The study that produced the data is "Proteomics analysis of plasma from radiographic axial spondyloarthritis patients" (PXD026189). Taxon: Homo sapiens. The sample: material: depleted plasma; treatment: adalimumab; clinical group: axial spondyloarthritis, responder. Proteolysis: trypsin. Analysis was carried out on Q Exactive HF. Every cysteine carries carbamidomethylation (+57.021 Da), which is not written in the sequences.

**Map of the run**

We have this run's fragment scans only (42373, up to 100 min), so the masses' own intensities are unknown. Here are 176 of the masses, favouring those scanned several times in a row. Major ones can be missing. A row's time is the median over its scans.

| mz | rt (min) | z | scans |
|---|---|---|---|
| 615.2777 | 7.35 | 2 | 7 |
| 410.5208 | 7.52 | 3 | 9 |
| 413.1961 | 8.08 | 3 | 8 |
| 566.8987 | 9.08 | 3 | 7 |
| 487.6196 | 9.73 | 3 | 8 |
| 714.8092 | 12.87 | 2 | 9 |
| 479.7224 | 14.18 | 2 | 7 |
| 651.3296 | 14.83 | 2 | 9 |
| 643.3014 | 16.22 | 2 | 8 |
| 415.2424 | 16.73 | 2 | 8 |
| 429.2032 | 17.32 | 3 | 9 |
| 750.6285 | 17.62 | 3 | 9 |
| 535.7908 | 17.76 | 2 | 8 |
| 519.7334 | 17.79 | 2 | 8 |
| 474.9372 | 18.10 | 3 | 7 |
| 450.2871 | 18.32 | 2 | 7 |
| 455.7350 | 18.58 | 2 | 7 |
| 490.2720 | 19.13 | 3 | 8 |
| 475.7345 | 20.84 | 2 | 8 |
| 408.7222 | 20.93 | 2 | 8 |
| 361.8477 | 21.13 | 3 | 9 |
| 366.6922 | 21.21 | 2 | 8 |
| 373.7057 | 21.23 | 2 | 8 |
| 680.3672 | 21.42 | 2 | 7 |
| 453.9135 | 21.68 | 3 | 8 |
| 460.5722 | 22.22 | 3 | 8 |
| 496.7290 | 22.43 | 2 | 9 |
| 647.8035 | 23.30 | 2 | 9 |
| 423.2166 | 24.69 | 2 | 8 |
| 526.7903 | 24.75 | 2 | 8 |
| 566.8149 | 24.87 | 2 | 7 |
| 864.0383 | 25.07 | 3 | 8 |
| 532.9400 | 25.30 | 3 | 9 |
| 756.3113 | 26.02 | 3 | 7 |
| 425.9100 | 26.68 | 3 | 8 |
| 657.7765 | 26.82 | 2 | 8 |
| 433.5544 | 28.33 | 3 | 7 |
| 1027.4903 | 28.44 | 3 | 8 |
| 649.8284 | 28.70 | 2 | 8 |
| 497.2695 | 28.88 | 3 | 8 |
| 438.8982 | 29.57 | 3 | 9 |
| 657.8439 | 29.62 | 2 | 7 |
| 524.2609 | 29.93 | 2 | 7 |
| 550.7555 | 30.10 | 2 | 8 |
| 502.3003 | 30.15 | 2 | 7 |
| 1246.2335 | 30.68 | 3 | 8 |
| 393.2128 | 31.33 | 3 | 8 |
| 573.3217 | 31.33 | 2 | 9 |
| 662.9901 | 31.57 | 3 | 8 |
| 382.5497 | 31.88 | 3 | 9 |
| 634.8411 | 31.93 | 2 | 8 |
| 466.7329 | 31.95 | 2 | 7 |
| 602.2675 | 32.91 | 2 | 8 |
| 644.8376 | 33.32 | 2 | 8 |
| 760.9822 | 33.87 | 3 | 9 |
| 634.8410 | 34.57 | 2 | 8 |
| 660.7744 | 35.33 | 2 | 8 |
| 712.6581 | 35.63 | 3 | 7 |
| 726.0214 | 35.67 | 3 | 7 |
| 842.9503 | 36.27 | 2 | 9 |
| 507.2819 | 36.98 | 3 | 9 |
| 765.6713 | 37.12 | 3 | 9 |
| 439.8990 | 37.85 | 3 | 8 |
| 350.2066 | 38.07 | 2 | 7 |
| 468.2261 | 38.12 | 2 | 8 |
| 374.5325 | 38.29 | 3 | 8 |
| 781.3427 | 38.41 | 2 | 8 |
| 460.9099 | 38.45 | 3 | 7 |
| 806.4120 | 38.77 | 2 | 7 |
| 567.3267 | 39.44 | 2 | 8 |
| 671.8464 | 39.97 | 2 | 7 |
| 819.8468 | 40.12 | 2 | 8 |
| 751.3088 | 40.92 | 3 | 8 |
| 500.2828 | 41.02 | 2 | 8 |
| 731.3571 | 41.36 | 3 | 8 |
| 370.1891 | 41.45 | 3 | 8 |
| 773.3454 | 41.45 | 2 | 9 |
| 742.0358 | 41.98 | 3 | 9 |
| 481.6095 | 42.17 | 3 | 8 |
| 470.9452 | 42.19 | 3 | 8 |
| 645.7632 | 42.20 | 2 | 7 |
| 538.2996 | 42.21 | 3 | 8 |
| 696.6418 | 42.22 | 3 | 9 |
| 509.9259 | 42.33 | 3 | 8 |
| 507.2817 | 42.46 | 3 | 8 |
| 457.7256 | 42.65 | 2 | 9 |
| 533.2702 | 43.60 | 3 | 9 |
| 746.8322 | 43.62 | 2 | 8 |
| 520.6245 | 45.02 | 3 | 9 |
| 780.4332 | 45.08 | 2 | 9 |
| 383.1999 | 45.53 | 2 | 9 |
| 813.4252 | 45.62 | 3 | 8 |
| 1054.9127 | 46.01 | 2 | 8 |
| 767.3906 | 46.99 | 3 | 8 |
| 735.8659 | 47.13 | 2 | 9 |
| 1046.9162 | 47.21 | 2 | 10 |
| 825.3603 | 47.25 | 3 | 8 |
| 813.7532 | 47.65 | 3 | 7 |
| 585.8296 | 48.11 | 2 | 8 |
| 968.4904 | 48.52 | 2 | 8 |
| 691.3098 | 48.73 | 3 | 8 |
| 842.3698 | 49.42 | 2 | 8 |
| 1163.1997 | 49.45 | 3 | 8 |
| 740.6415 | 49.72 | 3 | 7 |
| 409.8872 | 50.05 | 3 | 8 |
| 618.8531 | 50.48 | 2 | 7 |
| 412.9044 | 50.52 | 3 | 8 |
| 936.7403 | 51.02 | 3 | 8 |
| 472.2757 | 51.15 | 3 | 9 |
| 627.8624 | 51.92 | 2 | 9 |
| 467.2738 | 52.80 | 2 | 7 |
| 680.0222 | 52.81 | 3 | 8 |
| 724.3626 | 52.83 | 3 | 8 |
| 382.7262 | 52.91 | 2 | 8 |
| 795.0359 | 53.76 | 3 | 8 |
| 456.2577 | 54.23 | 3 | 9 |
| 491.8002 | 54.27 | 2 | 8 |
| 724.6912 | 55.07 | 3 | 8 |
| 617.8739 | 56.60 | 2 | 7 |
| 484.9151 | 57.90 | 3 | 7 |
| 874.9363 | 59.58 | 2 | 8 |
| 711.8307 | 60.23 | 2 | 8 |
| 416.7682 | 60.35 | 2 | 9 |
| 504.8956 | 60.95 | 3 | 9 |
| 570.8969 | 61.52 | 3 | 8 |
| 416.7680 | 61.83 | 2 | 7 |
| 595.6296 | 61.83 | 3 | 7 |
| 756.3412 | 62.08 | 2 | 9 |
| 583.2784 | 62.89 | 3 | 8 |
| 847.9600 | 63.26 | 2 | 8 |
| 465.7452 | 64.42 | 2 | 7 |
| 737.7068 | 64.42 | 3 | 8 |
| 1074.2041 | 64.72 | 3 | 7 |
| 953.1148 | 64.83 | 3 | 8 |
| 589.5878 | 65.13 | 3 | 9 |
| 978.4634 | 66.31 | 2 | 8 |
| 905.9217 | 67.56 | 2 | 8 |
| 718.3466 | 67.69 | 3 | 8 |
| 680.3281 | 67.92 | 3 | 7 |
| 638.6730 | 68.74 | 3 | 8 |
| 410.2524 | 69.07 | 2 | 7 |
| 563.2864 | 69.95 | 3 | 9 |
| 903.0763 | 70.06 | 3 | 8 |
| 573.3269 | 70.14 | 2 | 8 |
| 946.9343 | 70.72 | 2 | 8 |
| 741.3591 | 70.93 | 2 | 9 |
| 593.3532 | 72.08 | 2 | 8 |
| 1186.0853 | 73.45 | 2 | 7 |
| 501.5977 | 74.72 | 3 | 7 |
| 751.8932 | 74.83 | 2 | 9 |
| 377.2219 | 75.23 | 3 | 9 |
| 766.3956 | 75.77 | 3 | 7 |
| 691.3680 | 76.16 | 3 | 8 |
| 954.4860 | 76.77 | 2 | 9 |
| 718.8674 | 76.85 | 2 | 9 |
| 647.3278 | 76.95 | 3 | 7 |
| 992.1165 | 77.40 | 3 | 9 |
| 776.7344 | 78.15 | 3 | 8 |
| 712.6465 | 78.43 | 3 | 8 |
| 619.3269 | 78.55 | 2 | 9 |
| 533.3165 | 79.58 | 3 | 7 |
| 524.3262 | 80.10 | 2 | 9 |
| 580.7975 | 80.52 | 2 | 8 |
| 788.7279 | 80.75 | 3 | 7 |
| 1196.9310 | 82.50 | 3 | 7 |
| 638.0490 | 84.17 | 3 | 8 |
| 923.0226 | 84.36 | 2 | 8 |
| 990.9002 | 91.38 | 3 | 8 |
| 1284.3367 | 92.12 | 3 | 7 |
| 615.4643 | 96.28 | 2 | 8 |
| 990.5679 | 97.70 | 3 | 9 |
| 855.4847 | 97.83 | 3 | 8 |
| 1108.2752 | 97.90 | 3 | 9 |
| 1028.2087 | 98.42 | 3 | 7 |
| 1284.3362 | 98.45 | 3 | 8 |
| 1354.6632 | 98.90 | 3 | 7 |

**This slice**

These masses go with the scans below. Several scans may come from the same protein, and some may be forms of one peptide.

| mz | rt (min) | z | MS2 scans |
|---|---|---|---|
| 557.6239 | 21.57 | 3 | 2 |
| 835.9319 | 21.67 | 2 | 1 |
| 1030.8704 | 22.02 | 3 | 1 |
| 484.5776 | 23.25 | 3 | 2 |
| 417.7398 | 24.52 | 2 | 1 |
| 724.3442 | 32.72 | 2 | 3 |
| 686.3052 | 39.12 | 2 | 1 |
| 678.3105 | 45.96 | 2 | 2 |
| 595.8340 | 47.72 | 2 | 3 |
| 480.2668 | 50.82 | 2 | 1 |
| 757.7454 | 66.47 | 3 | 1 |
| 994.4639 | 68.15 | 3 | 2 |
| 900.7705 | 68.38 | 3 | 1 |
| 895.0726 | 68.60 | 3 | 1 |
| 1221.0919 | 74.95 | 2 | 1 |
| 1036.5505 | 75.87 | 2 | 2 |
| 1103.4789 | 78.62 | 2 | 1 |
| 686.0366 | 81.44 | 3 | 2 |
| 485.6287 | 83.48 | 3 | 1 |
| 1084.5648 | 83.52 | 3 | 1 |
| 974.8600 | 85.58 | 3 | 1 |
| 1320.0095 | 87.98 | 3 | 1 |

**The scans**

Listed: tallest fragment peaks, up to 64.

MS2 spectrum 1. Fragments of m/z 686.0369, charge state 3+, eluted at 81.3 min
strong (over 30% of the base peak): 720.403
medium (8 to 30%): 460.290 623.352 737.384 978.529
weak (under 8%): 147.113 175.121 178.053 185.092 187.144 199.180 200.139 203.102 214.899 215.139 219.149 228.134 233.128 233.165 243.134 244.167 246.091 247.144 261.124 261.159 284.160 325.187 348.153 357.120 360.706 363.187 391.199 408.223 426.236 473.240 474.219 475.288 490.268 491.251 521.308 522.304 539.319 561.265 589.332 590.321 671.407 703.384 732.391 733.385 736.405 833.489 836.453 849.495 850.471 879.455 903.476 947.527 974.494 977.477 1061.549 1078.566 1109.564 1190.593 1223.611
Peptide matches:
  VFKDVFLEMNIPYSVVR (99%)
Peak annotations: y1 (175.121); y4 (460.290); y5 (623.352); y6 (720.403); y6^2+ (360.706); y7 (833.489); y8 (947.527); y9 (1078.566); b2 (247.144); b4 (490.268); b5 (589.332); b6 (736.405); b7 (849.495); b8 (978.529); b9 (1109.564); b10 (1223.611); y6-NH3 (703.384); y9-NH3 (1061.549); y10-NH3 (1190.593); b4-NH3 (473.240); a2 (219.149); internal-NI-CO (200.139); internal-LE-CO (215.139); internal-NI (228.134); internal-PY-CO (233.128); internal-FL-CO (233.165); internal-LE (243.134); internal-MN (246.091); internal-PY (261.124); internal-FL (261.159); internal-NIP (325.187); internal-PYS (348.153); internal-FKD (391.199)

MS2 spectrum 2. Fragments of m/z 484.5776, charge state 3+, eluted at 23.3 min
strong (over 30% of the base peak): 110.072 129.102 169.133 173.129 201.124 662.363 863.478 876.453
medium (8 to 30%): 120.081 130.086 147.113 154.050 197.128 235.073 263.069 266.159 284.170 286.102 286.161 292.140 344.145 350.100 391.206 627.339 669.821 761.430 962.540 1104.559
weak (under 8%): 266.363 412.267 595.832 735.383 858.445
Peptide matches:
  LSM[+15.9949]DIDVSYKHK (99%)
Peak annotations: y1 (147.113); y2 (284.170); y3 (412.267); y5 (662.363); y6 (761.430); y7 (876.453); y9 (1104.559); y11^2+ (669.821); b2 (201.124); y1-H2O (129.102); y1-NH3 (130.086); y2-H2O (266.159); y7-H2O (858.445); a2 (173.129); internal-SM[+15.9949] (235.073); internal-M[+15.9949]D (263.069); internal-DID (344.145); internal-SM[+15.9949]D (350.100); H immonium (110.072)

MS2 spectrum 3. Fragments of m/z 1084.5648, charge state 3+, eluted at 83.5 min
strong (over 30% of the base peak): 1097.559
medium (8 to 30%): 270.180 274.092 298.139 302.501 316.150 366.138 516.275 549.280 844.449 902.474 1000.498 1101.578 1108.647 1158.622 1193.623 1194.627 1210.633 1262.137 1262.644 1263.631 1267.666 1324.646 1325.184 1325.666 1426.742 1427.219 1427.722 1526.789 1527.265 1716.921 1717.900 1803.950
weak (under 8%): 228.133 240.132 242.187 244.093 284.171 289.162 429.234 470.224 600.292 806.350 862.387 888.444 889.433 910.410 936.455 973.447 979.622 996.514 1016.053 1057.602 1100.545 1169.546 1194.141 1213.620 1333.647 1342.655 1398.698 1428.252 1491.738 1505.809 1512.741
Peptide matches:
  VVAEGFDFAN[+0.9840]GINISPDGKYVYIAELLAHK (80%)
  VVAEGFDFANGIN[+0.9840]ISPDGKYVYIAELLAHK (5%)
These differ only in where the modification sits.
Peak annotations, taking the likeliest candidate: y2 (284.171); y9 (1057.602); y15 (1716.921); y16 (1803.950); y16^2+ (902.474); y18^2+ (1016.053); y21^2+ (1158.622); y22^2+ (1194.141); y23^2+ (1267.666); y24^2+ (1325.184); y25^2+ (1398.698); y26^2+ (1427.219); y27^2+ (1491.738); y28^2+ (1527.265); b3 (270.180); b9 (936.455); b24-H2O^2+ (1262.644); a3 (242.187); internal-AN[+0.9840]G (244.093); y26^2+ isotope (1427.722)

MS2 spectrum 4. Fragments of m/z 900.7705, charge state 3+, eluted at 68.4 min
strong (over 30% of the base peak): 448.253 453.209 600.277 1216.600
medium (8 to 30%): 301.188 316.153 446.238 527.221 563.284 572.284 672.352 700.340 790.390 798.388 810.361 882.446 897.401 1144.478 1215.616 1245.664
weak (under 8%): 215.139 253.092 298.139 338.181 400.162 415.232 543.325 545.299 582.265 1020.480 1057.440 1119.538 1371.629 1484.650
Peptide matches:
  EKFSDASYQ[+0.9840]SINIPVTQ[+0.9840]NMVPSSR (55%)
  EKFSDASYQSINIPVTQ[+0.9840]NMVPSSR picked at isotope +1 (15%)
  EKFSDASYQ[+0.9840]SINIPVTQNMVPSSR picked at isotope +1 (5%)
Either deamidation, or the instrument picked a heavier isotope.
Peak annotations, taking the likeliest candidate: y4 (446.238); y5 (545.299); y7 (790.390); y9 (1020.480); y10 (1119.538); y11 (1216.600); b9 (1057.440); b10 (1144.478); b12 (1371.629)

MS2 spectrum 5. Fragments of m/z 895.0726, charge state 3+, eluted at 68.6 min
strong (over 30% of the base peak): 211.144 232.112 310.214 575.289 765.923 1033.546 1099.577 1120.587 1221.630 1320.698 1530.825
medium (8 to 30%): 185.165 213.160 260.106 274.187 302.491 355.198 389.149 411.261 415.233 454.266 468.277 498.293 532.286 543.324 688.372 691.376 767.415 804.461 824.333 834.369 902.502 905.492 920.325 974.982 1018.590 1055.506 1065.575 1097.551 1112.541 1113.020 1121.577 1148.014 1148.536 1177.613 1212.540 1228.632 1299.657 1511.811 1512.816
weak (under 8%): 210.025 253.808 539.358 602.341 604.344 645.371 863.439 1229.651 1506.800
Peptide matches:
  CVEADCGQMQEELDLTISAETRK (90%)
Peak annotations: y5 (604.344); y6 (691.376); y7 (804.461); y8 (905.492); y9 (1018.590); y12^2+ (688.372); y17^2+ (974.982); y20^2+ (1148.014); y21^2+ (1212.540); b2 (260.106); b3 (389.149); b8 (920.325); y11-NH3 (1229.651); a2 (232.112)

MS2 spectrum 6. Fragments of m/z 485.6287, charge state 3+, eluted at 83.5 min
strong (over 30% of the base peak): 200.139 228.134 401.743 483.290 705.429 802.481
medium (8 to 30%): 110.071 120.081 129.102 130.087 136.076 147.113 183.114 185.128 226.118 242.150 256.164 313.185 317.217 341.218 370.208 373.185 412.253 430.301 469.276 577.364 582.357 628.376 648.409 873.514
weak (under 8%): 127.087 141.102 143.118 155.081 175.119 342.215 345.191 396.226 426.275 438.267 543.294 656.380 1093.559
Peptide matches:
  NLIAAVAPGAFLGLK (99%)
Peak annotations: y1 (147.113); y3 (317.217); y4 (430.301); y5 (577.364); y6 (648.409); y7 (705.429); y8 (802.481); y8^2+ (401.743); y9 (873.514); b2 (228.134); b3 (341.218); b4 (412.253); b5 (483.290); b6 (582.357); y1-H2O (129.102); y1-NH3 (130.087); a2 (200.139); internal-PG-CO (127.087); internal-PG (155.081); internal-IA (185.128); internal-APG (226.118); internal-AAV (242.150); internal-IAA (256.164); internal-AAVA (313.185); internal-PGAF (373.185); internal-PGAFLG (543.294); F immonium (120.081)

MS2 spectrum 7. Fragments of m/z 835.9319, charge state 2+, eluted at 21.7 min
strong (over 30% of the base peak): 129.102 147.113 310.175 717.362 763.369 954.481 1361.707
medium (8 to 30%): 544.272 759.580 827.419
Peptide matches:
  KQTACKPEIAYAYK (90%)
Peak annotations: y1 (147.113); y2 (310.175); y4 (544.272); y8 (954.481); b6 (717.362); b12 (1361.707); y1-H2O (129.102); y13-NH3^2+ (763.369); parent-NH3^2+ (827.419)

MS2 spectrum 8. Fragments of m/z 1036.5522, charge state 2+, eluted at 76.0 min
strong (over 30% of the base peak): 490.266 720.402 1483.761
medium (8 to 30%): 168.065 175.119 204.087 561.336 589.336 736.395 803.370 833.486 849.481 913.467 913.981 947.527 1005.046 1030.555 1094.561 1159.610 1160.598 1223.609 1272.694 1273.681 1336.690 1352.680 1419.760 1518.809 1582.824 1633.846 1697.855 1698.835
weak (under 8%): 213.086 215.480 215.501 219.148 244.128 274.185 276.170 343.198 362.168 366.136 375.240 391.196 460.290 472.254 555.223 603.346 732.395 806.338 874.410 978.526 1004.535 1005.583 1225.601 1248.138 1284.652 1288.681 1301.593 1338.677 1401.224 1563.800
Compared with scan 1, the neutral mass is about 16.00 Da heavier. Recurring here: that scan's b6, b7, b8, y1, y4, y6, y7 and y8. Shifted by that mass: that scan's y9 to 1094.561.
Peptide matches:
  VFKDVFLEM[+15.9949]NIPYSVVR (99%)
Peak annotations: y1 (175.119); y2 (274.185); y4 (460.290); y6 (720.402); y7 (833.486); y8 (947.527); y9 (1094.561); y10 (1223.609); y11 (1336.690); y12 (1483.761); y13 (1582.824); y14 (1697.855); y15^2+ (913.467); b3 (375.240); b4 (490.266); b5 (589.336); b6 (736.395); b7 (849.481); b8 (978.526); b11 (1352.680); y10-CH4SO (1159.610); y11-CH4SO (1272.694); y12-CH4SO (1419.760); y14-CH4SO (1633.846); b4-H2O (472.254); b11-CH4SO (1288.681); a2 (219.148); a5 (561.336); internal-KD (244.128); internal-FK (276.170); internal-KDV (343.198); internal-DVF (362.168); internal-FKD (391.196)

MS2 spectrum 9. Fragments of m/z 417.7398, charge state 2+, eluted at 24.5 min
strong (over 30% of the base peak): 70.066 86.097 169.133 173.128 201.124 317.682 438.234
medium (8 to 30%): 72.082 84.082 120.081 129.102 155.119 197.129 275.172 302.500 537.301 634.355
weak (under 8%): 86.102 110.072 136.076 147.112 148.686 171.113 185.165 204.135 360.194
Peptide matches:
  LSPVYAGK (99%)
Peak annotations: y1 (147.112); y2 (204.135); y3 (275.172); y4 (438.234); y5 (537.301); y6 (634.355); y6^2+ (317.682); b2 (201.124); y1-H2O (129.102); a2 (173.128); internal-PV-CO (169.133); internal-PV (197.129); internal-PVY (360.194); P immonium (70.066); V immonium (72.082); K-NH3 immonium (84.082); L/I immonium (86.097); Y immonium (136.076)

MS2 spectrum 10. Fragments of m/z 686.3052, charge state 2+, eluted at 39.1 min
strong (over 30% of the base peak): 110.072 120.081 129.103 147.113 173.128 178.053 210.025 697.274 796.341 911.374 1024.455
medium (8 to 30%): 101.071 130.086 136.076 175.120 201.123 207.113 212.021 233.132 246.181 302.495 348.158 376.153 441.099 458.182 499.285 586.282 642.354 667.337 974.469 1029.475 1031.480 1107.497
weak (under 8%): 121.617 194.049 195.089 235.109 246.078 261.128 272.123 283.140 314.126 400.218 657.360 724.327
Peptide matches:
  TVM[+15.9949]IDVCTTCR (99%)
Peak annotations: y1 (175.120); y5 (697.274); y6 (796.341); y7 (911.374); y8 (1024.455); b2 (201.123); b3 (348.158); y9-CH4SO (1107.497); a2 (173.128); internal-M[+15.9949]ID (376.153)

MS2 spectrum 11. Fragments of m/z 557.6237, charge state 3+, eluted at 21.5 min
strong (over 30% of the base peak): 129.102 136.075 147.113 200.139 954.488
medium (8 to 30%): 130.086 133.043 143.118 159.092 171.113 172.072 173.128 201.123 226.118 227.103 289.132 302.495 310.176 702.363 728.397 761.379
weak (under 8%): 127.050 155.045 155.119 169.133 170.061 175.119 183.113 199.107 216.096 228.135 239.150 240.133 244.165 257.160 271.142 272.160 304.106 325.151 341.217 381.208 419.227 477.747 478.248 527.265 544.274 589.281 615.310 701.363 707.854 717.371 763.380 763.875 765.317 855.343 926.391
Same neutral mass as scan 7, in a different charge state and at about the same time. Shared peaks include that scan's b6, y1, y2, y4 and y8.
Peptide matches:
  KQTACKPEIAYAYK (99%)
Peak annotations: y1 (147.113); y2 (310.176); y3 (381.208); y4 (544.274); y5 (615.310); y6 (728.397); y8 (954.488); y8^2+ (477.747); y12^2+ (707.854); b2 (257.160); b5 (589.281); b6 (717.371); y1-H2O (129.102); y1-NH3 (130.086); y13-NH3^2+ (763.380); b2-H2O (239.150); b2-NH3 (240.133); internal-IAYA (419.227); C(cam) immonium (133.043); Y immonium (136.075); y8^2+ isotope (478.248); y13-NH3^2+ isotope (763.875)

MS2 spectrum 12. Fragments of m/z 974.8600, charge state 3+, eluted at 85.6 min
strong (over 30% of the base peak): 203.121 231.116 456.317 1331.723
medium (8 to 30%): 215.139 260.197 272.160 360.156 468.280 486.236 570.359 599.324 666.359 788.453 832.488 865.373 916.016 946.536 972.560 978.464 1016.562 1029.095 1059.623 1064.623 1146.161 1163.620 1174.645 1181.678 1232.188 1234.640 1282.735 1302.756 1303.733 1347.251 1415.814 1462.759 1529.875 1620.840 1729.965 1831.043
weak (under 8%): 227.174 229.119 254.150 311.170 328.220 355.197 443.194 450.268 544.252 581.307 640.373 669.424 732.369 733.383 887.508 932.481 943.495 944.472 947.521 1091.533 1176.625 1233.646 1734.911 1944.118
Peptide matches: no confident match

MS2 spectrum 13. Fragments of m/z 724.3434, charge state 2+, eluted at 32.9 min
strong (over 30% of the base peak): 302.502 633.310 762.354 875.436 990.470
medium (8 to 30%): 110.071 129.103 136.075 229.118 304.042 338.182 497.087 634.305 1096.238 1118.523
Peptide matches:
  IDTQDIEASHYR (99%)
Peak annotations: y2 (338.182); y5 (633.310); y6 (762.354); y7 (875.436); y8 (990.470); y9 (1118.523); b2 (229.118); H immonium (110.071); Y immonium (136.075)

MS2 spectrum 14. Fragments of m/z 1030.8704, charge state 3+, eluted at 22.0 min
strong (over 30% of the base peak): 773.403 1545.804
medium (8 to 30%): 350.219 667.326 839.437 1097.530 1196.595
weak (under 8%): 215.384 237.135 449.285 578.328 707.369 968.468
Peptide matches: no reliable match

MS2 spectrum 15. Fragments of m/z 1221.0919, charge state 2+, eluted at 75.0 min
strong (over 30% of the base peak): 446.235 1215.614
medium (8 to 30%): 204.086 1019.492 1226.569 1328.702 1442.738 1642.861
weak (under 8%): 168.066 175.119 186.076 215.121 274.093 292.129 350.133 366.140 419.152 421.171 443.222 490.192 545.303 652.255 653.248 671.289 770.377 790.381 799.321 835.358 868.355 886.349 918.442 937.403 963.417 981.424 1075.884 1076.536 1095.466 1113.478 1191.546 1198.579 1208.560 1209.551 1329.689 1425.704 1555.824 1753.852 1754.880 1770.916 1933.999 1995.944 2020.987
Peptide matches:
  FSDASYQSINIPVTQNMVPSSR (99%)
Peak annotations: y1 (175.119); y4 (446.235); y5 (545.303); y7 (790.381); y8 (918.442); y9 (1019.492); y11 (1215.614); y12 (1328.702); y13 (1442.738); y14 (1555.824); y15 (1642.861); y16 (1770.916); y17 (1933.999); y18 (2020.987); b3 (350.133); b4 (421.171); b7 (799.321); b8 (886.349); b10 (1113.478); b11 (1226.569); b18 (1995.944); y11-NH3 (1198.579); y13-NH3 (1425.704); b5-H2O (490.192); b6-H2O (653.248); b8-H2O (868.355); b9-H2O (981.424); b10-H2O (1095.466); b11-H2O (1208.560); b11-NH3 (1209.551); internal-YQ (292.129); internal-QSIN (443.222)

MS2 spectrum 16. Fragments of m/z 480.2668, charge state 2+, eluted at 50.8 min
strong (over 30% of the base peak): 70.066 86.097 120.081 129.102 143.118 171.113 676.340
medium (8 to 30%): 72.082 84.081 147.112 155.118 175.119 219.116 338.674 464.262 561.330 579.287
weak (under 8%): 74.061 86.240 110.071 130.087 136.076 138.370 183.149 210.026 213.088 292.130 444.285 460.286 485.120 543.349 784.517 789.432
Peptide matches:
  AVLPDAAFR (99%)
Peak annotations: y1 (175.119); y4 (464.262); y5 (579.287); y6 (676.340); y6^2+ (338.674); y7 (789.432); b2 (171.113); a2 (143.118); internal-PD (213.088); P immonium (70.066); V immonium (72.082); L/I immonium (86.097); F immonium (120.081)

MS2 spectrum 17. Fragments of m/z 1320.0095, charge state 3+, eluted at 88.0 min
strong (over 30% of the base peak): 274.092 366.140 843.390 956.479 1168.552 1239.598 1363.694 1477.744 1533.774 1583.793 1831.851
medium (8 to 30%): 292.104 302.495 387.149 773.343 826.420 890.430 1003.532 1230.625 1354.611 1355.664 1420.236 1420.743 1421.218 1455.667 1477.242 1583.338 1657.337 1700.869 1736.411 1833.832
Peptide matches:
  VDDGVASFVLNLPSGVTVLEFNVKTDAPDLPEENQAR picked at isotope +2 (90%)
Peak annotations: y7 (843.390); y8 (956.479); y10 (1168.552); y11 (1239.598); y12 (1354.611); y13 (1455.667); y14 (1583.793); y25^2+ (1363.694); y26^2+ (1420.236); y27^2+ (1477.242); y28^2+ (1533.774); y29^2+ (1583.338); b4 (387.149); b9 (890.430); b12 (1230.625); b8-H2O (773.343); y26^2+ isotope (1420.743); y27^2+ isotope (1477.744)

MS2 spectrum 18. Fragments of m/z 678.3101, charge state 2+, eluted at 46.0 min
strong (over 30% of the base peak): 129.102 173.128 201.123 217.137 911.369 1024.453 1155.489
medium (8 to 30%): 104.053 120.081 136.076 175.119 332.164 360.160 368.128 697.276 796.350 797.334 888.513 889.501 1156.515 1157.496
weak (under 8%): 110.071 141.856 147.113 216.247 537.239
Relative to scan 10, this peptide measures about 15.99 Da lighter. The peaks in common include scan 10's b2, y1, y5, y6, y7 and y8. Shifted by that mass: that scan's b3 to 332.164.
Peptide matches:
  TVMIDVCTTCR (99%)
Peak annotations: y1 (175.119); y5 (697.276); y6 (796.350); y7 (911.369); y8 (1024.453); y9 (1155.489); b2 (201.123); b3 (332.164); a2 (173.128); internal-MID (360.160); M immonium (104.053)

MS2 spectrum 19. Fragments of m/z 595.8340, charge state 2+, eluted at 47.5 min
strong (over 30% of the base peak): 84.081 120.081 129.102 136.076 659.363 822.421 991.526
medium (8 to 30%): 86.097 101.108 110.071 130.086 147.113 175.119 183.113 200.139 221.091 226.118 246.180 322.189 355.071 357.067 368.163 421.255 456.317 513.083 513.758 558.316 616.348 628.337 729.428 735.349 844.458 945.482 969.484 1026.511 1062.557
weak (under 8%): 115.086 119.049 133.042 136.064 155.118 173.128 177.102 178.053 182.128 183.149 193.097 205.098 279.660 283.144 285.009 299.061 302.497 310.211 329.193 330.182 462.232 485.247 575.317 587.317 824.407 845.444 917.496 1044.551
Peptide matches:
  KAFDICPLVK (99%)
Peak annotations: y1 (147.113); y2 (246.180); y4 (456.317); y5 (616.348); y6 (729.428); y7 (844.458); y8 (991.526); y9 (1062.557); b2 (200.139); b4 (462.232); b5 (575.317); b6 (735.349); b8 (945.482); b9 (1044.551); y1-H2O (129.102); y1-NH3 (130.086); b2-H2O (182.128); b2-NH3 (183.113); b3-H2O (329.193); b3-NH3 (330.182); a1 (101.108); parent-NH3^2+ (587.317); internal-PLV (310.211); K-NH3 immonium (84.081); L/I immonium (86.097); F immonium (120.081); C(cam) immonium (133.042)
Likely co-fragmented peptide: YGFYTHVFR [z=2] - y1 (175.119); b2 (221.091); y2 (322.189); y3 (421.255); y4 (558.316); y5 (659.363); y6 (822.421); y7 (969.484); y8 (1026.511)

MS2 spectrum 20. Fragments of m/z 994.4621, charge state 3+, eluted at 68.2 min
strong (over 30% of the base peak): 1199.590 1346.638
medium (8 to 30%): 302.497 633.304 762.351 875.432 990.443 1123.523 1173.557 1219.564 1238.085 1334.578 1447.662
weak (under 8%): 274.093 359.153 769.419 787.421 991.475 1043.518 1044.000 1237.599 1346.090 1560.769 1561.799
Peptide matches:
  TSTSEEVCSFYLKIDTQDIEASHYR picked at isotope +2 (90%)
Peak annotations: y5 (633.304); y6 (762.351); y7 (875.432); y8 (990.443); y10 (1219.564); y11 (1334.578); y12 (1447.662); y17^2+ (1043.518); y18^2+ (1123.523); y20^2+ (1237.599); y16-NH3^2+ (991.475); b4-H2O (359.153)

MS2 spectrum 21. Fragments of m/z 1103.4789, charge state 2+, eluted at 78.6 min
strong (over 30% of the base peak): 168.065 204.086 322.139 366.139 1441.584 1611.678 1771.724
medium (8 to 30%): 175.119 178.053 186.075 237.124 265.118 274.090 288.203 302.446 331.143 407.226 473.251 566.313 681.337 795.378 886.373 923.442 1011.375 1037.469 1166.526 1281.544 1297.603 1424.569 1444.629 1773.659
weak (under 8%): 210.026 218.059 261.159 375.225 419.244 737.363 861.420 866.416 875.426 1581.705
Peptide matches:
  TYGLCGICDENGANDFMLR (90%)
Peak annotations: y1 (175.119); y2 (288.203); y3 (419.244); y4 (566.313); y5 (681.337); y6 (795.378); y7 (866.416); y8 (923.442); y9 (1037.469); y10 (1166.526); y11 (1281.544); y12 (1441.584); y14 (1611.678); y15 (1771.724); y15^2+ (886.373); b2 (265.118); b3 (322.139); y12-NH3 (1424.569); a2 (237.124); internal-CG (218.059); internal-GLC (331.143)

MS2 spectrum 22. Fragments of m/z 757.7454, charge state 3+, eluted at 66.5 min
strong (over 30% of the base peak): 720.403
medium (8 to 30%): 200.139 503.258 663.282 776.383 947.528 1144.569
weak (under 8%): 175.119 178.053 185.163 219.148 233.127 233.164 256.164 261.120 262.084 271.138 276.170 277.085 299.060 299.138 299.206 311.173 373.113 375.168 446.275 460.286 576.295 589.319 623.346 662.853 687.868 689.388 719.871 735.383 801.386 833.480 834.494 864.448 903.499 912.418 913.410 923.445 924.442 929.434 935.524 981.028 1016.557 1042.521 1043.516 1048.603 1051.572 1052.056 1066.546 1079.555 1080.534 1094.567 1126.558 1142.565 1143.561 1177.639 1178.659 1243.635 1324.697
Relative to scan 8, the neutral mass is about 199.12 Da heavier. The peaks in common include scan 8's y1, y4, y6, y7, y8 and y9. Shifted by that mass: that scan's b4 to 689.388 (b6 here), b6 to 935.524 (b8 here), b7 to 1048.603 (b9 here), b8 to 1177.639 (b10 here).
Peptide matches:
  AKVFKDVFLEM[+15.9949]NIPYSVVR (99%)
Peak annotations: y1 (175.119); y4 (460.286); y5 (623.346); y6 (720.403); y7 (833.480); y8 (947.528); y9 (1094.567); b2 (200.139); b3 (299.206); b4 (446.275); b6 (689.388); b8 (935.524); b9 (1048.603); b10 (1177.639); b11 (1324.697); b11^2+ (662.853); b12^2+ (719.871); internal-PY-CO (233.127); internal-PY (261.120); internal-M[+15.9949]N (262.084); internal-FK (276.170); internal-EM[+15.9949] (277.085); internal-M[+15.9949]NI (375.168)

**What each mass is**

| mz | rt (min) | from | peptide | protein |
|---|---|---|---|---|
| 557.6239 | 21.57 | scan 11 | KQTACKPEIAYAYK | C5 |
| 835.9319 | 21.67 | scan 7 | KQTACKPEIAYAYK | C5 |
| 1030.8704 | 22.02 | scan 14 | unknown | - |
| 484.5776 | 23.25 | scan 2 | LSM[+15.9949]DIDVSYKHK | C5 |
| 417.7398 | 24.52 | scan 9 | LSPVYAGK | VWF |
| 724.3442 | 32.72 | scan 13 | IDTQDIEASHYR | C5 |
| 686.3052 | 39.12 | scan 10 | TVM[+15.9949]IDVCTTCR | VWF |
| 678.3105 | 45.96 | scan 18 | TVMIDVCTTCR | VWF |
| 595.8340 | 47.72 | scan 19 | KAFDICPLVK | C5 |
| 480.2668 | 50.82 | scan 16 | AVLPDAAFR | IGFALS |
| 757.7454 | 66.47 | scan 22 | AKVFKDVFLEM[+15.9949]NIPYSVVR | C5 |
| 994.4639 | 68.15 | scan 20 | TSTSEEVCSFYLKIDTQDIEASHYR picked at isotope +2 | C5 |
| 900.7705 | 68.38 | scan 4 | EKFSDASYQ[+0.9840]SINIPVTQ[+0.9840]NMVPSSR (uncertain) | C5, if the peptide is right |
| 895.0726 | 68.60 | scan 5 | CVEADCGQMQEELDLTISAETRK | C5 |
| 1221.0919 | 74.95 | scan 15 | FSDASYQSINIPVTQNMVPSSR | C5 |
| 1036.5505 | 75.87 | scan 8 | VFKDVFLEM[+15.9949]NIPYSVVR | C5 |
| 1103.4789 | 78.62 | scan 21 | TYGLCGICDENGANDFMLR | VWF |
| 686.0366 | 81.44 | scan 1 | VFKDVFLEMNIPYSVVR | C5 |
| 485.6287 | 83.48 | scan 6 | NLIAAVAPGAFLGLK | IGFALS |
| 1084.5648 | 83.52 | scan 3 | VVAEGFDFAN[+0.9840]GINISPDGKYVYIAELLAHK (site uncertain) | PON1 |
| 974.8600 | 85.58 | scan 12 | unknown | - |
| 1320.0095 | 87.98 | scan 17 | VDDGVASFVLNLPSGVTVLEFNVKTDAPDLPEENQAR picked at isotope +2 | C5 |

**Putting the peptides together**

- Scans 1, 2, 5, 7, 8, 11, 13, 15, 17, 19, 20 and 22: 10 peptides of Complement C5 (C5, P01031). These scans cover residues 413-449, 518-539, 817-835, 1154-1163, 1309-1320, 1368-1392 and 1527-1562 of its 1676 residues. Scan 4 may belong here too.
- Scans 6 and 16: 2 peptides of Insulin-like growth factor-binding protein complex acid labile subunit (IGFALS, P35858). These scans cover residues 183-191 and 252-266 of its 605 residues.
- Scans 9, 10, 18 and 21: 3 peptides of von Willebrand factor (VWF, P04275). These scans cover residues 512-519, 2081-2099 and 2594-2604 of its 2813 residues.